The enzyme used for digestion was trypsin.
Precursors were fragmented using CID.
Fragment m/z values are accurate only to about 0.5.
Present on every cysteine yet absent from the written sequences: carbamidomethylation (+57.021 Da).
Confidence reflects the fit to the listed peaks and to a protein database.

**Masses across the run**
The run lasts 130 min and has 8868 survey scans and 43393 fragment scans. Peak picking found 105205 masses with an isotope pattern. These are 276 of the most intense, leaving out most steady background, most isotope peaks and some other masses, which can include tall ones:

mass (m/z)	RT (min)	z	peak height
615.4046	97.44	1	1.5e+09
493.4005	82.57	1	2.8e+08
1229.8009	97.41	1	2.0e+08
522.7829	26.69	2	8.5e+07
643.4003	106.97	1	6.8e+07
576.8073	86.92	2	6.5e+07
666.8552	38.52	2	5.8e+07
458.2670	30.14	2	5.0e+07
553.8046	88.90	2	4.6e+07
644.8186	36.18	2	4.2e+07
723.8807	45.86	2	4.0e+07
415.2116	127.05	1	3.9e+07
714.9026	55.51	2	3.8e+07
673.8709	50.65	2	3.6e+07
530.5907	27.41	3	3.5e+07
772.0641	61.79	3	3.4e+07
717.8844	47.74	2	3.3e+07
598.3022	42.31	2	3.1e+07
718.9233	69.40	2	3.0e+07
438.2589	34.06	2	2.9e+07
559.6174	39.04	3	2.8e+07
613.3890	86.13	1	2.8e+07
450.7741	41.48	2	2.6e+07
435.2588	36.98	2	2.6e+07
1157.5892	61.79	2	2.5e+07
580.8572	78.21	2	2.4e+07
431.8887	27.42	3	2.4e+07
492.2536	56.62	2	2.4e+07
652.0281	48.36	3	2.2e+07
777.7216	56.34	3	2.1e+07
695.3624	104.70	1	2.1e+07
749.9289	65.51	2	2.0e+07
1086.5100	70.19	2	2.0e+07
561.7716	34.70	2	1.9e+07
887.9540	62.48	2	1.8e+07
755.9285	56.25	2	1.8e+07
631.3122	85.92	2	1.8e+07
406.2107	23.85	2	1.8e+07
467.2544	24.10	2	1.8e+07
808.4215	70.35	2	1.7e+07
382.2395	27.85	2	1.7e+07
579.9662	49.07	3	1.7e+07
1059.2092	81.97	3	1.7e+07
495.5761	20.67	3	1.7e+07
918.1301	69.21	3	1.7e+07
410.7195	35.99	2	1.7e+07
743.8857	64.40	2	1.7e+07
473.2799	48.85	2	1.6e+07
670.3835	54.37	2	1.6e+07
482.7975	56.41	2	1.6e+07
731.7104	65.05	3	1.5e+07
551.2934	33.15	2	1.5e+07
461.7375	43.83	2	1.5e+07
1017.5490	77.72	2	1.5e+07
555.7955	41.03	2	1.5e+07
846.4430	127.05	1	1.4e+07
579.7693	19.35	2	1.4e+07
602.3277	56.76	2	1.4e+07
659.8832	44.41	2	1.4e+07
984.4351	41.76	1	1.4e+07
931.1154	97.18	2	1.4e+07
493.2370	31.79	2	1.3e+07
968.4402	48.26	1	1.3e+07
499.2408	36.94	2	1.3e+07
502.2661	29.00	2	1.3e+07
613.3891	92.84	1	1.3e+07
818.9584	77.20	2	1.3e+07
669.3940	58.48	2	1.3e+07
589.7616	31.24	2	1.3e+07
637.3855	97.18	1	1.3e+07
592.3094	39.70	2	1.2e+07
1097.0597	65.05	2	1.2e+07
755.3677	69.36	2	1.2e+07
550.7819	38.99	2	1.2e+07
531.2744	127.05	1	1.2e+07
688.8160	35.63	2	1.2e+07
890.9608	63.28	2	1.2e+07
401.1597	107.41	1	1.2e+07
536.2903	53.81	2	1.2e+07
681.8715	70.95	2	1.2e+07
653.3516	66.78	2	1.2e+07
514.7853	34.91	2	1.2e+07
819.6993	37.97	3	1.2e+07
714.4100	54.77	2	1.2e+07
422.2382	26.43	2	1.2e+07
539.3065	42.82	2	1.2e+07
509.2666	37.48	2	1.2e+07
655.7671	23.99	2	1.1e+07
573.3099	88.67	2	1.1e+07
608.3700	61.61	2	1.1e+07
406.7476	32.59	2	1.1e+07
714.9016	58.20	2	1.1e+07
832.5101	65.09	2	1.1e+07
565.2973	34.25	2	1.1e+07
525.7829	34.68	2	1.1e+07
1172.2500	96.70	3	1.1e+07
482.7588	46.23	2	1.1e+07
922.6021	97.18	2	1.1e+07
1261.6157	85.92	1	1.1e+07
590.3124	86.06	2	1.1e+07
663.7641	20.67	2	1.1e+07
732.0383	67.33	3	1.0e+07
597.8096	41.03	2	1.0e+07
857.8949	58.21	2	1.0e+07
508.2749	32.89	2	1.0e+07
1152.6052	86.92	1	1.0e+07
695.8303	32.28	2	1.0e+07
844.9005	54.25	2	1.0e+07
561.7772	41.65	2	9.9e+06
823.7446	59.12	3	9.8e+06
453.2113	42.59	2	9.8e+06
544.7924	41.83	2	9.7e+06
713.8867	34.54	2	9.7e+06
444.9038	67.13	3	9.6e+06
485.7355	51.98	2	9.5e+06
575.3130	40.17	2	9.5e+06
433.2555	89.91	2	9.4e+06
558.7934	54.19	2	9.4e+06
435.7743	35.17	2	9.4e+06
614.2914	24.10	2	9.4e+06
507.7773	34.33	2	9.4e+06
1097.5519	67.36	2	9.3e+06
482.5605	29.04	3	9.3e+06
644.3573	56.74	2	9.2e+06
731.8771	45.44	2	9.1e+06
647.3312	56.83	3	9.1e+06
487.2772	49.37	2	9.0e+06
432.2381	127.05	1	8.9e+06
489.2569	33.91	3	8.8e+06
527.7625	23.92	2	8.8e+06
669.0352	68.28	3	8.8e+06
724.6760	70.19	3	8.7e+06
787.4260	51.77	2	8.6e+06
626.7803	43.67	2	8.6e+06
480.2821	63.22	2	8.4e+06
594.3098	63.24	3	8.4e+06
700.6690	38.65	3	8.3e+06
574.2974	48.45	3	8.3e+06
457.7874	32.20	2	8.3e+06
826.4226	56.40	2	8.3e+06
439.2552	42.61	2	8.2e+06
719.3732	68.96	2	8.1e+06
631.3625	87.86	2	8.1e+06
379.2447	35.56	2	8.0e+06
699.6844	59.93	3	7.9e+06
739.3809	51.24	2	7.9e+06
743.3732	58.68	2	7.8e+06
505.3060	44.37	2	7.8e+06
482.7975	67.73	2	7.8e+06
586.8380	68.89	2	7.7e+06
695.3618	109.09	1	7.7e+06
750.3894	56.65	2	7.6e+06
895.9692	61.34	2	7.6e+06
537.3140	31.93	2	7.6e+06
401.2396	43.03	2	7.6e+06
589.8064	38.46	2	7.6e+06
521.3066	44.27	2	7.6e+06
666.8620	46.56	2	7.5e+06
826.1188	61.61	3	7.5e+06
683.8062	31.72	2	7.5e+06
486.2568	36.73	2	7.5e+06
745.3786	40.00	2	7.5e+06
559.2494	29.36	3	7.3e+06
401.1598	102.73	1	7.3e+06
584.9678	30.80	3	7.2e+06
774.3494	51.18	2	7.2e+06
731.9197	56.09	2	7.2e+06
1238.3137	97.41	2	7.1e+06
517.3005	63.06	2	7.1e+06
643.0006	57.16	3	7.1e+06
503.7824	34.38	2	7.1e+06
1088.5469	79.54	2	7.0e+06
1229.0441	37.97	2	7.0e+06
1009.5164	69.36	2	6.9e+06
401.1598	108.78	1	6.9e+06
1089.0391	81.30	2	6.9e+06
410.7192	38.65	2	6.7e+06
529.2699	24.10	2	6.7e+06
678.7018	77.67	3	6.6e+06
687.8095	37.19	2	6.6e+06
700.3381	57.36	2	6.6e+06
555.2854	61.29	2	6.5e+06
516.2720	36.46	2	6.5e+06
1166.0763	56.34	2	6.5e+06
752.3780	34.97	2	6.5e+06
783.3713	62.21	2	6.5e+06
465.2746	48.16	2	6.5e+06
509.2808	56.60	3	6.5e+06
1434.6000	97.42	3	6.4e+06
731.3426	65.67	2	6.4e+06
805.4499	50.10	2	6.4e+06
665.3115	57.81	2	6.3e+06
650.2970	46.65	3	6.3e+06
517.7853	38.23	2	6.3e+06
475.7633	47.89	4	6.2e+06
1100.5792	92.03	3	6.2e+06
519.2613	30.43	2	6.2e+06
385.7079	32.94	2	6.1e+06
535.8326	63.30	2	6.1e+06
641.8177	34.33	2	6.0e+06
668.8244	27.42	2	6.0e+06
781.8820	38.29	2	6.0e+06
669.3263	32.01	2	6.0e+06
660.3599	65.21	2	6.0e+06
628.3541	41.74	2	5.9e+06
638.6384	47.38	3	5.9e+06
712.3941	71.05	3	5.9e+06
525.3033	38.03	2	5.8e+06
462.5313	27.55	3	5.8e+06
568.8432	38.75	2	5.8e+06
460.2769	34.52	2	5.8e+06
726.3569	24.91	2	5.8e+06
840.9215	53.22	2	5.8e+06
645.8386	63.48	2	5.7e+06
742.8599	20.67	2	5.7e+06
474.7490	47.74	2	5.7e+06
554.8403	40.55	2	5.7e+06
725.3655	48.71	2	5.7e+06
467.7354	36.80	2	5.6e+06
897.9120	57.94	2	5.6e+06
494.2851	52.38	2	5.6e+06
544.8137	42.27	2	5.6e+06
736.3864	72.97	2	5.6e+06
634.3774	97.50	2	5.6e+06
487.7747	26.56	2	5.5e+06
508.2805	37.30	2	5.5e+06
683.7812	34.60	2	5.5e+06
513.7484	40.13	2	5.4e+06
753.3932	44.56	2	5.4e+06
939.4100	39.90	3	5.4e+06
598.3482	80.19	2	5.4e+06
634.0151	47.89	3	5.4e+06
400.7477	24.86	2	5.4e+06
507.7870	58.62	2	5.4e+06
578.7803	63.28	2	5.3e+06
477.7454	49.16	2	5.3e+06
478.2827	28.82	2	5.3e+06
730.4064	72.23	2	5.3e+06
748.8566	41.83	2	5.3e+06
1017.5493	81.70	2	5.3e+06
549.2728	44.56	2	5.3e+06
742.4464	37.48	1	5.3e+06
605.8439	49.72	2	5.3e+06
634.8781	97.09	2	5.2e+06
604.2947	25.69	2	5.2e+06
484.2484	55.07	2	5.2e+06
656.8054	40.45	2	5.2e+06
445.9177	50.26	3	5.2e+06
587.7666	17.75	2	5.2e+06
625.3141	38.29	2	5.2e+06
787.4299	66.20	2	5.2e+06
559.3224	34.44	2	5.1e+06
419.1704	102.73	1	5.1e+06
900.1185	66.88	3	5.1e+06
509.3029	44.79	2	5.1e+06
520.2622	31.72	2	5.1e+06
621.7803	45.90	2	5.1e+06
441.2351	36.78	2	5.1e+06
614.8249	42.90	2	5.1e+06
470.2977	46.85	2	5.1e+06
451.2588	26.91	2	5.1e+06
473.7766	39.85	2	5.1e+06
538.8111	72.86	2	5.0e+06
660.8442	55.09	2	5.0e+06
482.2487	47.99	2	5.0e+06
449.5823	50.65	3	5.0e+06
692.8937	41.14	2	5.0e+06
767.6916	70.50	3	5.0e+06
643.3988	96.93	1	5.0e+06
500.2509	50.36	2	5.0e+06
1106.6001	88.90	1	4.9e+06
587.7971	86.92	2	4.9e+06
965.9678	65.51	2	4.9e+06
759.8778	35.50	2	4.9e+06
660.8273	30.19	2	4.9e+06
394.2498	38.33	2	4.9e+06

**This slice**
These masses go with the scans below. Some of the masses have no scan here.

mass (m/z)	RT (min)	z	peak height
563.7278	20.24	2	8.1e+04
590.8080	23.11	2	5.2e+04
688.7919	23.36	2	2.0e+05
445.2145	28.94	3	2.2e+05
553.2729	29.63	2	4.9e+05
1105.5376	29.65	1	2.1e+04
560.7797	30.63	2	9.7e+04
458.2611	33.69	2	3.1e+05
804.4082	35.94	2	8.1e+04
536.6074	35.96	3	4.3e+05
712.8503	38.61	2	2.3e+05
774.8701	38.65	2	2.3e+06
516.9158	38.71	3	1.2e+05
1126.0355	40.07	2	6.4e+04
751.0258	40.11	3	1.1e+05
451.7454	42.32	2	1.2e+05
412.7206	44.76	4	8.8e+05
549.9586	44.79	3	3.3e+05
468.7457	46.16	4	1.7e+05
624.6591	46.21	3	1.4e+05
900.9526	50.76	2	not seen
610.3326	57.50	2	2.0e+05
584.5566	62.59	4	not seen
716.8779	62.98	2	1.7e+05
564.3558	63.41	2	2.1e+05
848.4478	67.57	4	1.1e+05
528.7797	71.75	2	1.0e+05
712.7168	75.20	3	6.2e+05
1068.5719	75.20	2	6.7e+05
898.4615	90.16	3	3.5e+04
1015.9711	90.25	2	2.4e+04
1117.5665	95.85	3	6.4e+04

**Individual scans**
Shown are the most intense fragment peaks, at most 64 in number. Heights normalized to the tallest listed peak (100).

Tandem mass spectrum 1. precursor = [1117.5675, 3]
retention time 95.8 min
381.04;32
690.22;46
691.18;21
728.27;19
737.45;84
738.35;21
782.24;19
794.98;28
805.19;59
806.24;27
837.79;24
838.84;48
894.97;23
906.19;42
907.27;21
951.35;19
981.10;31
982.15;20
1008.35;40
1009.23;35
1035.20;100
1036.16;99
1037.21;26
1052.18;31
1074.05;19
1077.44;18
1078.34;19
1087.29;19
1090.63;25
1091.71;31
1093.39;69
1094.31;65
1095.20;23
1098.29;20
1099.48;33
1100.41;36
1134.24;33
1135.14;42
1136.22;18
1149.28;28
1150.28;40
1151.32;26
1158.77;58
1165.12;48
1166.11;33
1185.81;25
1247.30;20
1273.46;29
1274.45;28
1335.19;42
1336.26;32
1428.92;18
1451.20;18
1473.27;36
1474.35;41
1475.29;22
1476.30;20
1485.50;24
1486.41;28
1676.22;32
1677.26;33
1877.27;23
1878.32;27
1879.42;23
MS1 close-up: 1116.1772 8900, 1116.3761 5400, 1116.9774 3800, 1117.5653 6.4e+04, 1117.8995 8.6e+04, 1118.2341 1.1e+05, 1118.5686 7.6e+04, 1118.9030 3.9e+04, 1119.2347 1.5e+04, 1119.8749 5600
Top hit: NFNYGQAGEALGLDLLSNPELVETDPVISFK
Confidence in the match: almost certain, 99%
Interpreted peaks:
y3 381.04
y6 690.22
y7 805.19
y8 906.19
y9 1035.20
y10 1134.24
y11 1247.30
y13^2+ 737.45
y15^2+ 837.79
y17^2+ 951.35
y18^2+ 1008.35
y20^2+ 1093.39
y21^2+ 1150.28
y22^2+ 1185.81
b7 794.98
b9 981.10
b11 1165.12
b13 1335.19
b15^2+ 782.24
b16^2+ 838.84
b22^2+ 1158.77
b24^2+ 1273.46
b27^2+ 1428.92
b28^2+ 1485.50
b22-18^2+ 1149.28
b10 or b20^2+ 1052.18
y6 iso1 691.18
y7 iso1 806.24
y8 iso1 907.27
b9 iso1 982.15
b11 iso1 1166.11
b13 iso1 1336.26

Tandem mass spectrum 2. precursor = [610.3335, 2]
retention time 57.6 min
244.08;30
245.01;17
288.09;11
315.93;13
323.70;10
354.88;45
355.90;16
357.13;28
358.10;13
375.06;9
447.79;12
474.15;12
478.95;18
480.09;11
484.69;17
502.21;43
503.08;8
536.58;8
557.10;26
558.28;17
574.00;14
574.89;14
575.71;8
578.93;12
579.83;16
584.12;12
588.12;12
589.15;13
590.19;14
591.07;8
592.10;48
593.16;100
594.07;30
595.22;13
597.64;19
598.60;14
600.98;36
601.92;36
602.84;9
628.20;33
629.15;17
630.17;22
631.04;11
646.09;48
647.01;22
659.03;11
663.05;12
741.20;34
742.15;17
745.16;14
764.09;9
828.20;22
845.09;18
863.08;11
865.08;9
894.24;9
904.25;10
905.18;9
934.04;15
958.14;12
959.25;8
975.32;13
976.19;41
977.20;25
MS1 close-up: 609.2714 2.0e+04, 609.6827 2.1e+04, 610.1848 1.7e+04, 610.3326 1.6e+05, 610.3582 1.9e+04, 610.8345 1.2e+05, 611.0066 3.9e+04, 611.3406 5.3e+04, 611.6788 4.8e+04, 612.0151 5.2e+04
Top hit: DEAYLATVIPK
Confidence in the match: almost certain, 99%
Interpreted peaks:
y2 244.08
y3 357.13
y5 557.10
y6 628.20
y7 741.20
y8 904.25
y9 975.32
b3 315.93
b4 478.95
b5 592.10
b6 663.05
b7 764.09
b8 863.08
b9 976.19
b5-18 574.00
precursor-18^2+ 600.98
y6 iso1 629.15
y7 iso1 742.15
b9 iso1 977.20

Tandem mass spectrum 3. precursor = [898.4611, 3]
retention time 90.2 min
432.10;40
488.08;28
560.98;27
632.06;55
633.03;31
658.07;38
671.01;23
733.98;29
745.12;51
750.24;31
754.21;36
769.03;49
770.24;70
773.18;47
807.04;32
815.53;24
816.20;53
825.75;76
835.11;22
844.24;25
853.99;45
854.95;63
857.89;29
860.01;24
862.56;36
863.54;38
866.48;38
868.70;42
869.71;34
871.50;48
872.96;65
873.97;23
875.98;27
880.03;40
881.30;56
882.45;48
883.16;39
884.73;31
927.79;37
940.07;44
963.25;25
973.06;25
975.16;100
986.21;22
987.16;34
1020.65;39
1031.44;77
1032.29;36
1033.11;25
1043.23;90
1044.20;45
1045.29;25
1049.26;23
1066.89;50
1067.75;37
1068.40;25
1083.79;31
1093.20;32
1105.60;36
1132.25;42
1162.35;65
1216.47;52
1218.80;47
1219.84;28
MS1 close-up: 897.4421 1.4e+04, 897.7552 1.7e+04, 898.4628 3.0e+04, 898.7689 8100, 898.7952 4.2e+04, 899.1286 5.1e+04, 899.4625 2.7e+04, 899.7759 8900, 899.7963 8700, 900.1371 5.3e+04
Top hit: FGGM[Oxidation]GM[Oxidation]GTGLAVGAVAGALGGLALAEGIDK
Confidence in the match: highly likely, 90%
Interpreted peaks:
y4 432.10
y5 560.98
y6 632.06
y7 745.12
y8 816.20
y10 986.21
y11 1043.23
b17^2+ 733.98
b18^2+ 769.03
b19^2+ 825.75
b21^2+ 883.16
b23^2+ 975.16
b24^2+ 1031.44
b25^2+ 1066.89
y27^2+ or b28^2+ 1216.47
y11 iso1 1044.20

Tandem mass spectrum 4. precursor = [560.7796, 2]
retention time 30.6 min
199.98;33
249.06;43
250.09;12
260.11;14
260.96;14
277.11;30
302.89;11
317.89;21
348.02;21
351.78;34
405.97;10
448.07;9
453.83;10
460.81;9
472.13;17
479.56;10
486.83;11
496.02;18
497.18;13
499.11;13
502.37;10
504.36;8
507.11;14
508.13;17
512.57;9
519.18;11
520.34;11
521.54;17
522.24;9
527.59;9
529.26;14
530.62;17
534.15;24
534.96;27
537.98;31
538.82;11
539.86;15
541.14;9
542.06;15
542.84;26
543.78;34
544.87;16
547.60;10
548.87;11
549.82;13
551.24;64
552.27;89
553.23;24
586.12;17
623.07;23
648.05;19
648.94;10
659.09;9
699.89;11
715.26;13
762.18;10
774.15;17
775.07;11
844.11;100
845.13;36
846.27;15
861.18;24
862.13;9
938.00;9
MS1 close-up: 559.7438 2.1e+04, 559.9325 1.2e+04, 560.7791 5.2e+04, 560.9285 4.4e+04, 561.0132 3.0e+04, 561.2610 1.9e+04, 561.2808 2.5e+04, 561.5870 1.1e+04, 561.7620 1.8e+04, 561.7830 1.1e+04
Top hit: YLEENPDIK
Confidence in the match: more likely than not, 65%
Also possible: YLEENPEVK [less likely, 10%]
The evidence is split between these peptides.
Interpreted peaks (best match):
y2 260.11
y4 472.13
y5 586.12
y6 715.26
y7 844.11
b2 277.11
b3 405.97
b4 534.96
b7 861.18
a2 249.06
y7 iso1 845.13
b7 iso1 862.13

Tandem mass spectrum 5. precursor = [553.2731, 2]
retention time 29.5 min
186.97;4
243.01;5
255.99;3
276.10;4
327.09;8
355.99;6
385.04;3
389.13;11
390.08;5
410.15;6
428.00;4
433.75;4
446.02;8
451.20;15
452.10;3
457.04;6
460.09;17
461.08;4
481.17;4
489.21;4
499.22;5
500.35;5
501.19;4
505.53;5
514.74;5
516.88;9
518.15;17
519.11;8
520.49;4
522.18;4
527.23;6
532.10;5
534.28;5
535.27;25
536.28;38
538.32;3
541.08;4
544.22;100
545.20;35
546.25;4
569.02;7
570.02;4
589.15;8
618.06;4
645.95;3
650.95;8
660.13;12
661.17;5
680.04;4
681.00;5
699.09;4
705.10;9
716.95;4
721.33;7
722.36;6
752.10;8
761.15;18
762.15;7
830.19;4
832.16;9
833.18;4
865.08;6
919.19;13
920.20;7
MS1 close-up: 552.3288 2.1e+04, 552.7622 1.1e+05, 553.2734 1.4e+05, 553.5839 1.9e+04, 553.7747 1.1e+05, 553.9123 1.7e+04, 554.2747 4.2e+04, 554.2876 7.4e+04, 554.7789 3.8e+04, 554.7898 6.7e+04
Top hit: DASATAEALEK
Confidence in the match: almost certain, 99%
Interpreted peaks:
y2 276.10
y3 389.13
y4 460.09
y5 589.15
y6 660.13
y7 761.15
y8 832.16
y9 919.19
b2 186.97
b5 446.02
b6 516.88
b9 830.19
y9-18^2+ 451.20
b5-18 428.00
b8-18 699.09
a7 618.06
precursor-18^2+ 544.22
y4 iso1 461.08
y6 iso1 661.17
y7 iso1 762.15
y8 iso1 833.18
y9 iso1 920.20

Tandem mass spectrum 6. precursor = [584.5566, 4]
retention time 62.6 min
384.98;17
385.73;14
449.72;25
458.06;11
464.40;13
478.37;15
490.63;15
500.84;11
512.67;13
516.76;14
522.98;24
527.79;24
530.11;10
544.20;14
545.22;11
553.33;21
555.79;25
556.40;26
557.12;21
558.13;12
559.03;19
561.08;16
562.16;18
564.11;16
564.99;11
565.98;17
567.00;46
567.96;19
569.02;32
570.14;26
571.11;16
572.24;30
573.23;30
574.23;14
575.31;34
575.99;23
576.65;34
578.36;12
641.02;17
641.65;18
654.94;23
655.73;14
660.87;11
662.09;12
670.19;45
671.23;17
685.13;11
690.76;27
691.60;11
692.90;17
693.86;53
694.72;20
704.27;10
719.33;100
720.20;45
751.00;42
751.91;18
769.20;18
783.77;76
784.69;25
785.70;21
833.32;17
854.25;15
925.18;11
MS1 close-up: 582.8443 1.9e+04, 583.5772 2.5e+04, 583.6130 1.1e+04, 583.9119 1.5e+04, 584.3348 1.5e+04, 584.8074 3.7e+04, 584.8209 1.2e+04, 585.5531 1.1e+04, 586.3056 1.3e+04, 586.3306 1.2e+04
Top hit: KDDVVLVEGVLDSAKEEYAQK
Confidence in the match: almost certain, 99%
Interpreted peaks:
y12^2+ 690.76
y13^2+ 719.33
y14^2+ 783.77
b6 670.19
b9^2+ 478.37
b16^3+ 567.00
y11^2+ or b12^2+ 641.65
b6 iso1 671.23

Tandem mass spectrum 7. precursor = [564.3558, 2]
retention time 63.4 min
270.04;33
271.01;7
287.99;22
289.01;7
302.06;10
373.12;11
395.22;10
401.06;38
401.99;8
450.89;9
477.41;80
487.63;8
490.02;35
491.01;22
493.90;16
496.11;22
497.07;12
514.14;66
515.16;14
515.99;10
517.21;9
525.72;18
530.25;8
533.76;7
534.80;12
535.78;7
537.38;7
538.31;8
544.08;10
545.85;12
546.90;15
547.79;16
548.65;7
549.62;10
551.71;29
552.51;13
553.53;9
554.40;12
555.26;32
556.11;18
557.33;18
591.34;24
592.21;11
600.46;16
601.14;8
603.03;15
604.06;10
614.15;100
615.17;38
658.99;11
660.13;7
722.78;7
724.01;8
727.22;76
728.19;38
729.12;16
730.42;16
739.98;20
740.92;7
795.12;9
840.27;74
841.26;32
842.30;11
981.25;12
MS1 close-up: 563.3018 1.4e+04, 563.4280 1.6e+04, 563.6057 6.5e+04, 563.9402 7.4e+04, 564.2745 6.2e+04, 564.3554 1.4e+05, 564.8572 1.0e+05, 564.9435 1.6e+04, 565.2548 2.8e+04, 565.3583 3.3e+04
Top hit: SSIILPLSGLK
Confidence in the match: highly likely, 95%
Interpreted peaks:
y6 614.15
y7 727.22
y8 840.27
y9^2+ 477.41
b3 287.99
b4 401.06
b5 514.14
b3-18 270.04
b5-18 496.11
a4 373.12
precursor-18^2+ 555.26
b4 iso1 401.99
b5 iso1 515.16
y6 iso1 615.17
y7 iso1 728.19
y8 iso1 841.26

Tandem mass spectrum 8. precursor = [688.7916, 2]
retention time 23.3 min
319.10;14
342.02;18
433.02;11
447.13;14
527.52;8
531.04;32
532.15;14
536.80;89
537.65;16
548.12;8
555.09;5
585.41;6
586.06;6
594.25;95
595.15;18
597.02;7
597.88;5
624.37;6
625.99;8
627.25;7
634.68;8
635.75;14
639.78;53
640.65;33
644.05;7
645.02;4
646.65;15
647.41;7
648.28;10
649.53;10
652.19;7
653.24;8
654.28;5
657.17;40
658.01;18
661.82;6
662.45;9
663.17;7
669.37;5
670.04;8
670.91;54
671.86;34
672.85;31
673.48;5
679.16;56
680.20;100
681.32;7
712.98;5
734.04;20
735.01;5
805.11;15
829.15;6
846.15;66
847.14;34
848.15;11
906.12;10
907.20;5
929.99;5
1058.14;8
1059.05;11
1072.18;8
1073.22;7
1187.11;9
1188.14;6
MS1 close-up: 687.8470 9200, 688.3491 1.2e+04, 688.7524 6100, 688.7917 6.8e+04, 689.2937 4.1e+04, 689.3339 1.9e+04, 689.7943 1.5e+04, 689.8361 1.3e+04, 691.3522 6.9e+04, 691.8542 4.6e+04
Top hit: [Acetyl]-M[Oxidation]DPEPSNTGAGSR
Confidence in the match: almost certain, 99%
Interpreted peaks:
y3 319.10
y5 447.13
y6 548.12
y7 662.45
y9 846.15
y11 1072.18
y11^2+ 536.80
y12^2+ 594.25
b4 531.04
b7 829.15
b10 1058.14
b4 iso1 532.15
y9 iso1 847.14
y11 iso1 1073.22

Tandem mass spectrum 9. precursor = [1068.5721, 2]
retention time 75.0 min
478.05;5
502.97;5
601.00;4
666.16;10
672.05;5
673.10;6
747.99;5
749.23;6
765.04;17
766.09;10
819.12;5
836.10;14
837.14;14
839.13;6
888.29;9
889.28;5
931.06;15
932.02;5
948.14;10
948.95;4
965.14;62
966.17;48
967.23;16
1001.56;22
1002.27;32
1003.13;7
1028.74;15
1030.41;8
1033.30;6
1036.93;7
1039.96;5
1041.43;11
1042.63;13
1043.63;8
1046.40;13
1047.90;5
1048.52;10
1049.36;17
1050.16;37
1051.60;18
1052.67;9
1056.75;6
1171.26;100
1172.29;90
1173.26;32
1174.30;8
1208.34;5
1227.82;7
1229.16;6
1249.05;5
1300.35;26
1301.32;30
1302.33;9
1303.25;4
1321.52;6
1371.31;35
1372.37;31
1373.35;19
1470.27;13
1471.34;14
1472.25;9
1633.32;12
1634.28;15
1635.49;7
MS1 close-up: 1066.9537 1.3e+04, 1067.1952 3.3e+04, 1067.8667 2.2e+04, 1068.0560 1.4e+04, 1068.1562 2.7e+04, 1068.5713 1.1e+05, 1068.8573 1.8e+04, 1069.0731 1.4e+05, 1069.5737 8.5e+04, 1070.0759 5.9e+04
Top hit: FQQVYVAEPSVADTISILR
Confidence in the match: highly likely, 90%
Interpreted peaks:
y5 601.00
y8 888.29
y11 1171.26
y12 1300.35
y13 1371.31
b4 502.97
b5 666.16
b6 765.04
b7 836.10
b8 965.14
b6-17 747.99
b7-17 819.12
b8-17 948.14
b12-18 1301.32
b6 iso1 766.09
y8 iso1 889.28
b8-17 iso1 948.95
b8 iso1 966.17
y11 iso1 1172.29
y13 iso1 1372.37

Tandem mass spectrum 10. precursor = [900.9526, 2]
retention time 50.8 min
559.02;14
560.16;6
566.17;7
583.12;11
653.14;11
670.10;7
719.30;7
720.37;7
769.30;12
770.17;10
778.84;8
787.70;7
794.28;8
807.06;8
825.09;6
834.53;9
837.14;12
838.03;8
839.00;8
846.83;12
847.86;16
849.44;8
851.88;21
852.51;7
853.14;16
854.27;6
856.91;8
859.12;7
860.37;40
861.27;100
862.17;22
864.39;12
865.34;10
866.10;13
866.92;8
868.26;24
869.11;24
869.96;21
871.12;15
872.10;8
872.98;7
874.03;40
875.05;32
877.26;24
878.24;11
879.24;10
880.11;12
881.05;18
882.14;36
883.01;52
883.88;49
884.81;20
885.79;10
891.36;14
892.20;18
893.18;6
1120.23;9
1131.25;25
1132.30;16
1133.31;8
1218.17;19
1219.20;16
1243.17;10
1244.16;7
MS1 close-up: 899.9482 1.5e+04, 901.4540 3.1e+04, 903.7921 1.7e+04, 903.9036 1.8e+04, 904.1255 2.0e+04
Top hit: NQLNLSPDISEVSQEK
Confidence in the match: about even, 45%
Also possible: MLRRICTTEMFTNK [less likely, 10%]
The evidence is split between these peptides.
Interpreted peaks (best match):
y6 719.30
y10 1131.25
y11 1218.17
b5 583.12
b6 670.10
b8 882.14
b6-17 653.14
y10 iso1 1132.30
y11 iso1 1219.20

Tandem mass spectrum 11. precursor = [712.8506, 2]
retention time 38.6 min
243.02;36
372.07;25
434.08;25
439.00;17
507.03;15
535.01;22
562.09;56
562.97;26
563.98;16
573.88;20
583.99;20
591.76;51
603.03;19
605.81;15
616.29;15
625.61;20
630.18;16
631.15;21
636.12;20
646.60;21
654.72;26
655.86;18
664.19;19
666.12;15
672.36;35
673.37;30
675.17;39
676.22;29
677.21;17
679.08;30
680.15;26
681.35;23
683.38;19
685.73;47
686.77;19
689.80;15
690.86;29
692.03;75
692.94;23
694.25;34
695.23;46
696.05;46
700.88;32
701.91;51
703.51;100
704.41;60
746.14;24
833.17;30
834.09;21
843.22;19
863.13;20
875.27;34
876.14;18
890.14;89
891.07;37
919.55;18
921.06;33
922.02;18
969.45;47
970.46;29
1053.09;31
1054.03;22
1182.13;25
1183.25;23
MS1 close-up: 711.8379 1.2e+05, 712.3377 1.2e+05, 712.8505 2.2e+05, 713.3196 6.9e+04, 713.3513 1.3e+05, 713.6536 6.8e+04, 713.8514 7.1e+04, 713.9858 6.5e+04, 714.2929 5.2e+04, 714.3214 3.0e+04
Top hit: LEEYGSAIQDATK
Confidence in the match: almost certain, 99%
Interpreted peaks:
y4 434.08
y5 562.09
y6 675.17
y7 746.14
y8 833.17
y9 890.14
y10 1053.09
y11 1182.13
y11^2+ 591.76
b2 243.02
b3 372.07
b4 535.01
b6 679.08
b8 863.13
a4 507.03
precursor-18^2+ 703.51
y5 iso1 562.97
y8 iso1 834.09
y9 iso1 891.07
y10 iso1 1054.03
y11 iso1 1183.25

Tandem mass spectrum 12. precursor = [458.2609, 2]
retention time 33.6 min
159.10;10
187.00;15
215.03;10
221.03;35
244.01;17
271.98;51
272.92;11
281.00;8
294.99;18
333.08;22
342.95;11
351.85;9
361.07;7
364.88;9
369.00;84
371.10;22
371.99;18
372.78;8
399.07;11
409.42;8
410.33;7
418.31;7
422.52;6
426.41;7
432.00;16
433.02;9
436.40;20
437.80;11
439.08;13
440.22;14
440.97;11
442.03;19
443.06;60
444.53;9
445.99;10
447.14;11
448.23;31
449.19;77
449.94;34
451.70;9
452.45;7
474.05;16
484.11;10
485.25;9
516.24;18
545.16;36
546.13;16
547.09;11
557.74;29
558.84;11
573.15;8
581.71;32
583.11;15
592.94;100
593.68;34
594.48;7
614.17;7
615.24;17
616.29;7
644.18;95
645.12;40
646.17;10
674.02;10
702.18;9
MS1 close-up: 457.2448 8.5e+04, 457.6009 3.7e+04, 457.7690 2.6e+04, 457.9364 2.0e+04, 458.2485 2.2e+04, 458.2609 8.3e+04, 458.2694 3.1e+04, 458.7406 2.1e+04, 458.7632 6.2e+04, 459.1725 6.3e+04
Top hit: DGVVLVGEK
Confidence in the match: about even, 55%
Interpreted peaks:
y3 333.08
y4 432.00
y5 545.16
y6 644.18
b3 271.98
b4 371.10
b5 484.11
b6 583.11
a3 244.01
precursor-18^2+ 449.19
y5 iso1 546.13
y6 iso1 645.12

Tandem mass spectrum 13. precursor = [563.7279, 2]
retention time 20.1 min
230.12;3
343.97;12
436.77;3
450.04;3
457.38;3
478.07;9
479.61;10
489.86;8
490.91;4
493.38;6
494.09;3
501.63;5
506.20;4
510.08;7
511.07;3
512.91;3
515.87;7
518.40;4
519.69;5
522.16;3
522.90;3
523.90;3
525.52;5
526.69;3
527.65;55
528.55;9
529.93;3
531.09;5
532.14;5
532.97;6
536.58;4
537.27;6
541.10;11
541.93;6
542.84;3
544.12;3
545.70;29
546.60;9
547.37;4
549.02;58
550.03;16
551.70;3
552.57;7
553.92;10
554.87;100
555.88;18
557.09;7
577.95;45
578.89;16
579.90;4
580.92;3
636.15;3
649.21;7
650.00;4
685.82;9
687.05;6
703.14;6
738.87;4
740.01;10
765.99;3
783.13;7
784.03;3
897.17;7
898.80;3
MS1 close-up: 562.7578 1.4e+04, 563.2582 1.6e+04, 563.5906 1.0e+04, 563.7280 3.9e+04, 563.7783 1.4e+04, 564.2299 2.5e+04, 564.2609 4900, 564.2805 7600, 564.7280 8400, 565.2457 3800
Top hit: ANEYASM[Oxidation]NPN
Confidence in the match: highly likely, 95%
Interpreted peaks:
y3 343.97
y5 577.95
b4 478.07
b5 549.02
b6 636.15
b7 783.13
b8 897.17
b5-18 531.09
b5-17 532.14
a4 450.04
precursor-18^2+ 554.87
b5 iso1 550.03
y5 iso1 578.89
b7 iso1 784.03

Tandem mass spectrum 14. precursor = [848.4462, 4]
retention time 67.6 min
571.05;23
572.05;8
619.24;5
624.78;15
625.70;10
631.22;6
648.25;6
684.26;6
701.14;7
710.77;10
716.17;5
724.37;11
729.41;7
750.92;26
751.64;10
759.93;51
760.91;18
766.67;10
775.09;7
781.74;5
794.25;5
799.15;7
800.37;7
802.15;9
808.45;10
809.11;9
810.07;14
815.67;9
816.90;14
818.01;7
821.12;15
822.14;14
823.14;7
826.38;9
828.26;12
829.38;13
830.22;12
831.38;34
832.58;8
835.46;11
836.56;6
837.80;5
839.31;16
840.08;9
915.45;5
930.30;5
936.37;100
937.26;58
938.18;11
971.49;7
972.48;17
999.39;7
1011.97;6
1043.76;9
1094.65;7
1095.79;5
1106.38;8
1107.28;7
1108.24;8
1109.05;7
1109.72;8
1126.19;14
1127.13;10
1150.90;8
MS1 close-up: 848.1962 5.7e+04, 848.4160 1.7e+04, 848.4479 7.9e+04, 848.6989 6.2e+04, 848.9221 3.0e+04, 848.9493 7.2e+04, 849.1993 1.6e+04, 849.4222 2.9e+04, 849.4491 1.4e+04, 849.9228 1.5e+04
Top hit: VEQAHPVGVASVSWAPATAPGDLVGTGLVDPVHR isolated at M+1
Confidence in the match: more likely than not, 75%
Interpreted peaks:
y7 835.46
y16^2+ 802.15
y19^2+ 936.37
y20^2+ 972.48
b14^2+ 724.37
b15^2+ 759.93
b16^2+ 808.45
b10-17 971.49
y7 iso1 836.56

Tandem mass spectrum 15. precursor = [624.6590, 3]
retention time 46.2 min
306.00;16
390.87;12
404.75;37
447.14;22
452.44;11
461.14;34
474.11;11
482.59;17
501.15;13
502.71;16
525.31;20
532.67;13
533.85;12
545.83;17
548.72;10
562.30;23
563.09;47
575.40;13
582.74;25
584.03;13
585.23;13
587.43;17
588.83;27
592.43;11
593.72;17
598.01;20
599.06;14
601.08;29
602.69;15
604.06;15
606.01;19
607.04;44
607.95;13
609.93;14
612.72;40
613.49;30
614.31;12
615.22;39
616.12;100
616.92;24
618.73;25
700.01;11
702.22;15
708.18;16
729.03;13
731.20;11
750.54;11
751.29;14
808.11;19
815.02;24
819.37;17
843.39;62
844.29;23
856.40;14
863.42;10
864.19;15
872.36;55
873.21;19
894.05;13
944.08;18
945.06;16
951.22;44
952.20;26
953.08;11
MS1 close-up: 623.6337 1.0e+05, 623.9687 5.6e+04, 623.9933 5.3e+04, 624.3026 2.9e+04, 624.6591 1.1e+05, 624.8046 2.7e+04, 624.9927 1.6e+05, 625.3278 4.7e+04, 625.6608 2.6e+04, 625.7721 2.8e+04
Top hit: KDEAINHLGADSFLVSR
Confidence in the match: almost certain, 99%
Interpreted peaks:
y4 474.11
y14^2+ 750.54
y15^2+ 815.02
y16^2+ 872.36
b7^2+ 404.75
b8^2+ 461.14
b10^2+ 525.31
b11^2+ 582.74
b13^2+ 700.01

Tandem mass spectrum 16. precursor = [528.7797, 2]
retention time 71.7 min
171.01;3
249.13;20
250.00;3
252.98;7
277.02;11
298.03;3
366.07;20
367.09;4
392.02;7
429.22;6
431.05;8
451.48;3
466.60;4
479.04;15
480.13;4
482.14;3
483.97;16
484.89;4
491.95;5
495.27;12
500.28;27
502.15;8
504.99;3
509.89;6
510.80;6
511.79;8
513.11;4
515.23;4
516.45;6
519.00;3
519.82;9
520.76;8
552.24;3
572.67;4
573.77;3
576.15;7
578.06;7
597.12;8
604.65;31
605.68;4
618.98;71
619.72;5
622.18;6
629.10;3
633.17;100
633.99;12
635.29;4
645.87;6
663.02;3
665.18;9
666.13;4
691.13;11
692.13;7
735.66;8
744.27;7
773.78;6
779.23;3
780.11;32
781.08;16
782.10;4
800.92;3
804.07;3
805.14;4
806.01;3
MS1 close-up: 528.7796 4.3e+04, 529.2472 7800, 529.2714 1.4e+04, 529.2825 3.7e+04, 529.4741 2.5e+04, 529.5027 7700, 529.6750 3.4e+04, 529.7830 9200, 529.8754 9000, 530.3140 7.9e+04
Top hit: YLDWILPH
Confidence in the match: highly likely, 95%
Interpreted peaks:
y2 252.98
y3 366.07
y4 479.04
y5 665.18
y6 780.11
b2 277.02
b3 392.02
b4 578.06
b5 691.13
a2 249.13
precursor-18^2+ 519.82
y3 iso1 367.09
y4 iso1 480.13
y5 iso1 666.13
y6 iso1 781.08

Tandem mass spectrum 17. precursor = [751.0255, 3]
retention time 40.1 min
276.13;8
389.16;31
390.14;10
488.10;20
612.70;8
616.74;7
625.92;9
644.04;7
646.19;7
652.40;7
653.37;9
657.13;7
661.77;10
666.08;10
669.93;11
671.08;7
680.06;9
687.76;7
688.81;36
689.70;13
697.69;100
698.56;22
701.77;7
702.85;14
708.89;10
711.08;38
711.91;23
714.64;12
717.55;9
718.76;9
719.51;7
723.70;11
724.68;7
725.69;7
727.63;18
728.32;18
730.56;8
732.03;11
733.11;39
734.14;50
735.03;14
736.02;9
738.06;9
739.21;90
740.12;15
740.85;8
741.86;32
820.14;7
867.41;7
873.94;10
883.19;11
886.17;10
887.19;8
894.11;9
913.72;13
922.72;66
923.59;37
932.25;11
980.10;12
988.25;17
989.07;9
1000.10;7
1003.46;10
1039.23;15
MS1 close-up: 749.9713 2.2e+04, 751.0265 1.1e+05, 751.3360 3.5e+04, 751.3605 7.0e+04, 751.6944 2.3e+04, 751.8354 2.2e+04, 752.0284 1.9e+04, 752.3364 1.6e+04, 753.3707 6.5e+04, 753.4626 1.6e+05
Top hit: QVANSTNDVAGDGTTCATVLTR
Confidence in the match: highly likely, 90%
Interpreted peaks:
y2 276.13
y3 389.16
y13^2+ 661.77
y14^2+ 711.08
b14^2+ 666.08
b19^2+ 932.25
b21^2+ 1039.23
y17-18^2+ 867.41
y3 iso1 390.14

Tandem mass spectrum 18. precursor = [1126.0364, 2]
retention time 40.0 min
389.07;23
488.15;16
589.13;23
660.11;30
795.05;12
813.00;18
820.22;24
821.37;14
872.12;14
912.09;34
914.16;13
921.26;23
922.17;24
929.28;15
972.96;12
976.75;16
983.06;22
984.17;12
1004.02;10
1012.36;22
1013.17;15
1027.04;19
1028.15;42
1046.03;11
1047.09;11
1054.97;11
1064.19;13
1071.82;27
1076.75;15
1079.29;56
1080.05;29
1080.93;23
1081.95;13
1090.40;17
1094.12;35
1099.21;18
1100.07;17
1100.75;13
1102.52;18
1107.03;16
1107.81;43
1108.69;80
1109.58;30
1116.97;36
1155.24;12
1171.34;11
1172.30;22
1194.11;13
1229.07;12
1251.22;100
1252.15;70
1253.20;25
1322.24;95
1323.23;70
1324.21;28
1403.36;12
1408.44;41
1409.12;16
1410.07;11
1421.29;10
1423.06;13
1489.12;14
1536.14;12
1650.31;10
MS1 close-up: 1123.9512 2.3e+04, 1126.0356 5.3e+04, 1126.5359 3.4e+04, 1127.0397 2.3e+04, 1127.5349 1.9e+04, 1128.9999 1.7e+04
Top hit: QVANSTNDVAGDGTTCATVLTR
Confidence in the match: almost certain, 99%
Interpreted peaks:
y3 389.07
y4 488.15
y5 589.13
y6 660.11
y7 820.22
y8 921.26
y10 1079.29
y12 1251.22
y13 1322.24
y19^2+ 976.75
y20^2+ 1012.36
b9 929.28
b12 1172.30
b12-17 1155.24
precursor-18^2+ 1116.97
y7 iso1 821.37
y12 iso1 1252.15
y13 iso1 1323.23

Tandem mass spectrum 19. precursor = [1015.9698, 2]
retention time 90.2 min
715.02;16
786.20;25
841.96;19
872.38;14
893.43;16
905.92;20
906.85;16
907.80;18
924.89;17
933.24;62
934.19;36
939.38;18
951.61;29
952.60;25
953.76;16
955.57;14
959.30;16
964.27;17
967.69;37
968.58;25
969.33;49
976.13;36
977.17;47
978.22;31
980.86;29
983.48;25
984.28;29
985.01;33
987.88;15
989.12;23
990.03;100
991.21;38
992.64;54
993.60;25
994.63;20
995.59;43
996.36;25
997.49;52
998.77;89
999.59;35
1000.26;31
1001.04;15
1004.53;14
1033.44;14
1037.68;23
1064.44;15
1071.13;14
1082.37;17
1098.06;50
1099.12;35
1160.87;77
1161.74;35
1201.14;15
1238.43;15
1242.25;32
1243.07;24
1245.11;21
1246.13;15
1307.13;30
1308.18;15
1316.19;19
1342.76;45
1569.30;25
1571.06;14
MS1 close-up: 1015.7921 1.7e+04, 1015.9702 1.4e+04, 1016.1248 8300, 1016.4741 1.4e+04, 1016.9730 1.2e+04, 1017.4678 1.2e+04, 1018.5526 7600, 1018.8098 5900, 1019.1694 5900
Top hit: unknown

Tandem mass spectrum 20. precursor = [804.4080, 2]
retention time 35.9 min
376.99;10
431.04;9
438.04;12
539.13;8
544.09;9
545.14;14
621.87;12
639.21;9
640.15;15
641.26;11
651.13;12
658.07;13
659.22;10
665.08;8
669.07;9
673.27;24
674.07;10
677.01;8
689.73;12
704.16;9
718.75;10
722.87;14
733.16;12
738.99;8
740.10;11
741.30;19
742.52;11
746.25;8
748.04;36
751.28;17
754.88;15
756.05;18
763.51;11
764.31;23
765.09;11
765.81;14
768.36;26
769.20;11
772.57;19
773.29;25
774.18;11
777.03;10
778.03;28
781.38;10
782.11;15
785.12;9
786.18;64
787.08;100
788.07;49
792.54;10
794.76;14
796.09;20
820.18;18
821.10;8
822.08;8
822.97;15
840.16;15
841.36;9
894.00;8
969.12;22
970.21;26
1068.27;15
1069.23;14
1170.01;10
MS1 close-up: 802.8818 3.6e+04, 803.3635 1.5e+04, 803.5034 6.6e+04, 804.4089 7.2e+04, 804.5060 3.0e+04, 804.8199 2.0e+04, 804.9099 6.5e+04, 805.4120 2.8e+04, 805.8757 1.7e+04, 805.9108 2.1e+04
Top hit: YVNYVEVTTTGPHK
Confidence in the match: almost certain, 99%
Interpreted peaks:
y4 438.04
y5 539.13
y6 640.15
y7 741.30
y8 840.16
y9 969.12
y10 1068.27
y12^2+ 673.27
b3 376.99
b5 639.21
a6 740.10

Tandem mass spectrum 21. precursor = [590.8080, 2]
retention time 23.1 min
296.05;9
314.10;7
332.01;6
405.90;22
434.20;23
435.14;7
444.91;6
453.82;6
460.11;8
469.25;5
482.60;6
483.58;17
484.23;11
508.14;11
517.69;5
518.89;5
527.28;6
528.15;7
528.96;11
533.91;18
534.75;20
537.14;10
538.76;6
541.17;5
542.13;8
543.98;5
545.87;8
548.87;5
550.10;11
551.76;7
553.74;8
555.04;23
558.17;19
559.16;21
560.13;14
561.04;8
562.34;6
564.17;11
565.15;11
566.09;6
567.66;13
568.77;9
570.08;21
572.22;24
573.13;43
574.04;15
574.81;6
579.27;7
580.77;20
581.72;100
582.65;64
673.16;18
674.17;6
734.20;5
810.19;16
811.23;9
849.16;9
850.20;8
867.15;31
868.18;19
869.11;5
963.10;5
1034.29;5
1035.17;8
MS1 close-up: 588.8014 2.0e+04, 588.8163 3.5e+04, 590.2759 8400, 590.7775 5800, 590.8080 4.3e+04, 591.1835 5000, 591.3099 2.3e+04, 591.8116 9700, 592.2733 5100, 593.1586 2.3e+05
Top hit: [Acetyl]-ATVGHNNLNAK
Confidence in the match: almost certain, 99%
Interpreted peaks:
y3 332.01
y4 444.91
y5 559.16
y6 673.16
y7 810.19
y8 867.15
y8^2+ 434.20
y9^2+ 483.58
b5 508.14
b8 849.16
b9 963.10
b10 1034.29
y5-18 541.17
y5-17 542.13
b3-18 296.05
precursor-18^2+ 581.72
y6 iso1 674.17
y7 iso1 811.23
y8 iso1 868.18

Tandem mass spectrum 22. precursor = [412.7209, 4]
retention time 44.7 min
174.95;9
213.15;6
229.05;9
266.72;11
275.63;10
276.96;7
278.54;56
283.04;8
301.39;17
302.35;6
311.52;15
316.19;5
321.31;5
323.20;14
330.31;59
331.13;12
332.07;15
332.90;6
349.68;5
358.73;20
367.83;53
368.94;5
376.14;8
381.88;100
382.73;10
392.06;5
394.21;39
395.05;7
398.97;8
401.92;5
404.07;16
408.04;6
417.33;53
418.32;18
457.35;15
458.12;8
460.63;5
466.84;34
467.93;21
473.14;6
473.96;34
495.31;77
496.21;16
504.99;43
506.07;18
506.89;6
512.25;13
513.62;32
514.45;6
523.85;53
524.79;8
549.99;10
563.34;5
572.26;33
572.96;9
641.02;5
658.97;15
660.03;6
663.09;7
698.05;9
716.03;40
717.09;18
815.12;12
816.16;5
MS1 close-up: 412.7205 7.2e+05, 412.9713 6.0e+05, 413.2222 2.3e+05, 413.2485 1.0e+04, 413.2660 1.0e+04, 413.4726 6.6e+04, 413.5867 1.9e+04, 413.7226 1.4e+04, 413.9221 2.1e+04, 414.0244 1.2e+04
Top hit: LDFEPGGVVALHTHR
Confidence in the match: almost certain, 99%
Interpreted peaks:
y1 174.95
y4 549.99
y4^2+ 275.63
y5 663.09
y5^2+ 332.07
y7^2+ 417.33
y7^3+ 278.54
y8^2+ 466.84
y8^3+ 311.52
y9^2+ 495.31
y10^2+ 523.85
y11^2+ 572.26
y11^3+ 381.88
y13^3+ 473.96
y14^3+ 512.25
b2 229.05
b4 504.99
b6 658.97
b7 716.03
b7^2+ 358.73
b8 815.12
b6-18 641.02
b7-18 698.05
b4 iso1 506.07
b6 iso1 660.03
b7 iso1 717.09
b8 iso1 816.16

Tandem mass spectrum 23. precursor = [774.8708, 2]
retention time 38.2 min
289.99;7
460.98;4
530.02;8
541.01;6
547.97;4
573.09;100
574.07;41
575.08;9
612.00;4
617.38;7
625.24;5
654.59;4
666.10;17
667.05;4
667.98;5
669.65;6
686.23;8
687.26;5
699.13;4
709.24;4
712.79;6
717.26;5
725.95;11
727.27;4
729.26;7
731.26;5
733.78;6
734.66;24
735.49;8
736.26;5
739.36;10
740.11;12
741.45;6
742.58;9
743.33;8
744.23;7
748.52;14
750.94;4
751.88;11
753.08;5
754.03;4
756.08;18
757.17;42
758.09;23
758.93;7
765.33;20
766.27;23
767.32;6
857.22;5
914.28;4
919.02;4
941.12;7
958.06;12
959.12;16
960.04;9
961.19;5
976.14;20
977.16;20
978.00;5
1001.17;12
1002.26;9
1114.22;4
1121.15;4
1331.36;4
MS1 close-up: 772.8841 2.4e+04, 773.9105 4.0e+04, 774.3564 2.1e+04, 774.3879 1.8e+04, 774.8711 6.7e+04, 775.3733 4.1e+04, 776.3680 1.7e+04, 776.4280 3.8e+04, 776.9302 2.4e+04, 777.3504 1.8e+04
Top hit: AM[Oxidation]ESISNNIPSVDR
Confidence in the match: almost certain, 99%
Interpreted peaks:
y2 289.99
y5 573.09
y6 686.23
y8 914.28
y9 1001.17
y12^2+ 666.10
y13^2+ 739.36
b5 547.97
b9 976.14
b5-18 530.02
b9-18 958.06
b9-17 959.12
y5 iso1 574.07
y6 iso1 687.26
b9-17 iso1 960.04
y9 iso1 1002.26

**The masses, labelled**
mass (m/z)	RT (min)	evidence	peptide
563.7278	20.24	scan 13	ANEYASM[Oxidation]NPN
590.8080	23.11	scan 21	[Acetyl]-ATVGHNNLNAK
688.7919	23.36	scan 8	[Acetyl]-M[Oxidation]DPEPSNTGAGSR
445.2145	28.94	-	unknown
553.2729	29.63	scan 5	DASATAEALEK
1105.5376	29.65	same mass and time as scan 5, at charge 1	DASATAEALEK
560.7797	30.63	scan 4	YLEENPDIK (uncertain)
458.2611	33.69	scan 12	DGVVLVGEK (uncertain)
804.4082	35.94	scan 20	YVNYVEVTTTGPHK
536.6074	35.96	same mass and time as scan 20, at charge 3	YVNYVEVTTTGPHK
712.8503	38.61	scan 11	LEEYGSAIQDATK
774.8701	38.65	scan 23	AM[Oxidation]ESISNNIPSVDR
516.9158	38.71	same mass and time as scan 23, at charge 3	AM[Oxidation]ESISNNIPSVDR
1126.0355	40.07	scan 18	QVANSTNDVAGDGTTCATVLTR
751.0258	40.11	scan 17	QVANSTNDVAGDGTTCATVLTR
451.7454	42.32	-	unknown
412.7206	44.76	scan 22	LDFEPGGVVALHTHR
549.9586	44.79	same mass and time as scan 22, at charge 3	LDFEPGGVVALHTHR
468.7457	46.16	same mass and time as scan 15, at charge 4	KDEAINHLGADSFLVSR
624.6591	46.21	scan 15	KDEAINHLGADSFLVSR
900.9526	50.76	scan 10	NQLNLSPDISEVSQEK (only a guess)
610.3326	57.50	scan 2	DEAYLATVIPK
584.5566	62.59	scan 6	KDDVVLVEGVLDSAKEEYAQK
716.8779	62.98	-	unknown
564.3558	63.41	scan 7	SSIILPLSGLK
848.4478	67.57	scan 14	VEQAHPVGVASVSWAPATAPGDLVGTGLVDPVHR isolated at M+1 (uncertain)
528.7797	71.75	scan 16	YLDWILPH
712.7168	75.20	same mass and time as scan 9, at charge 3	FQQVYVAEPSVADTISILR
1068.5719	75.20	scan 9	FQQVYVAEPSVADTISILR
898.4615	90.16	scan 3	FGGM[Oxidation]GM[Oxidation]GTGLAVGAVAGALGGLALAEGIDK
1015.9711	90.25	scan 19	unknown
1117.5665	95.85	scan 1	NFNYGQAGEALGLDLLSNPELVETDPVISFK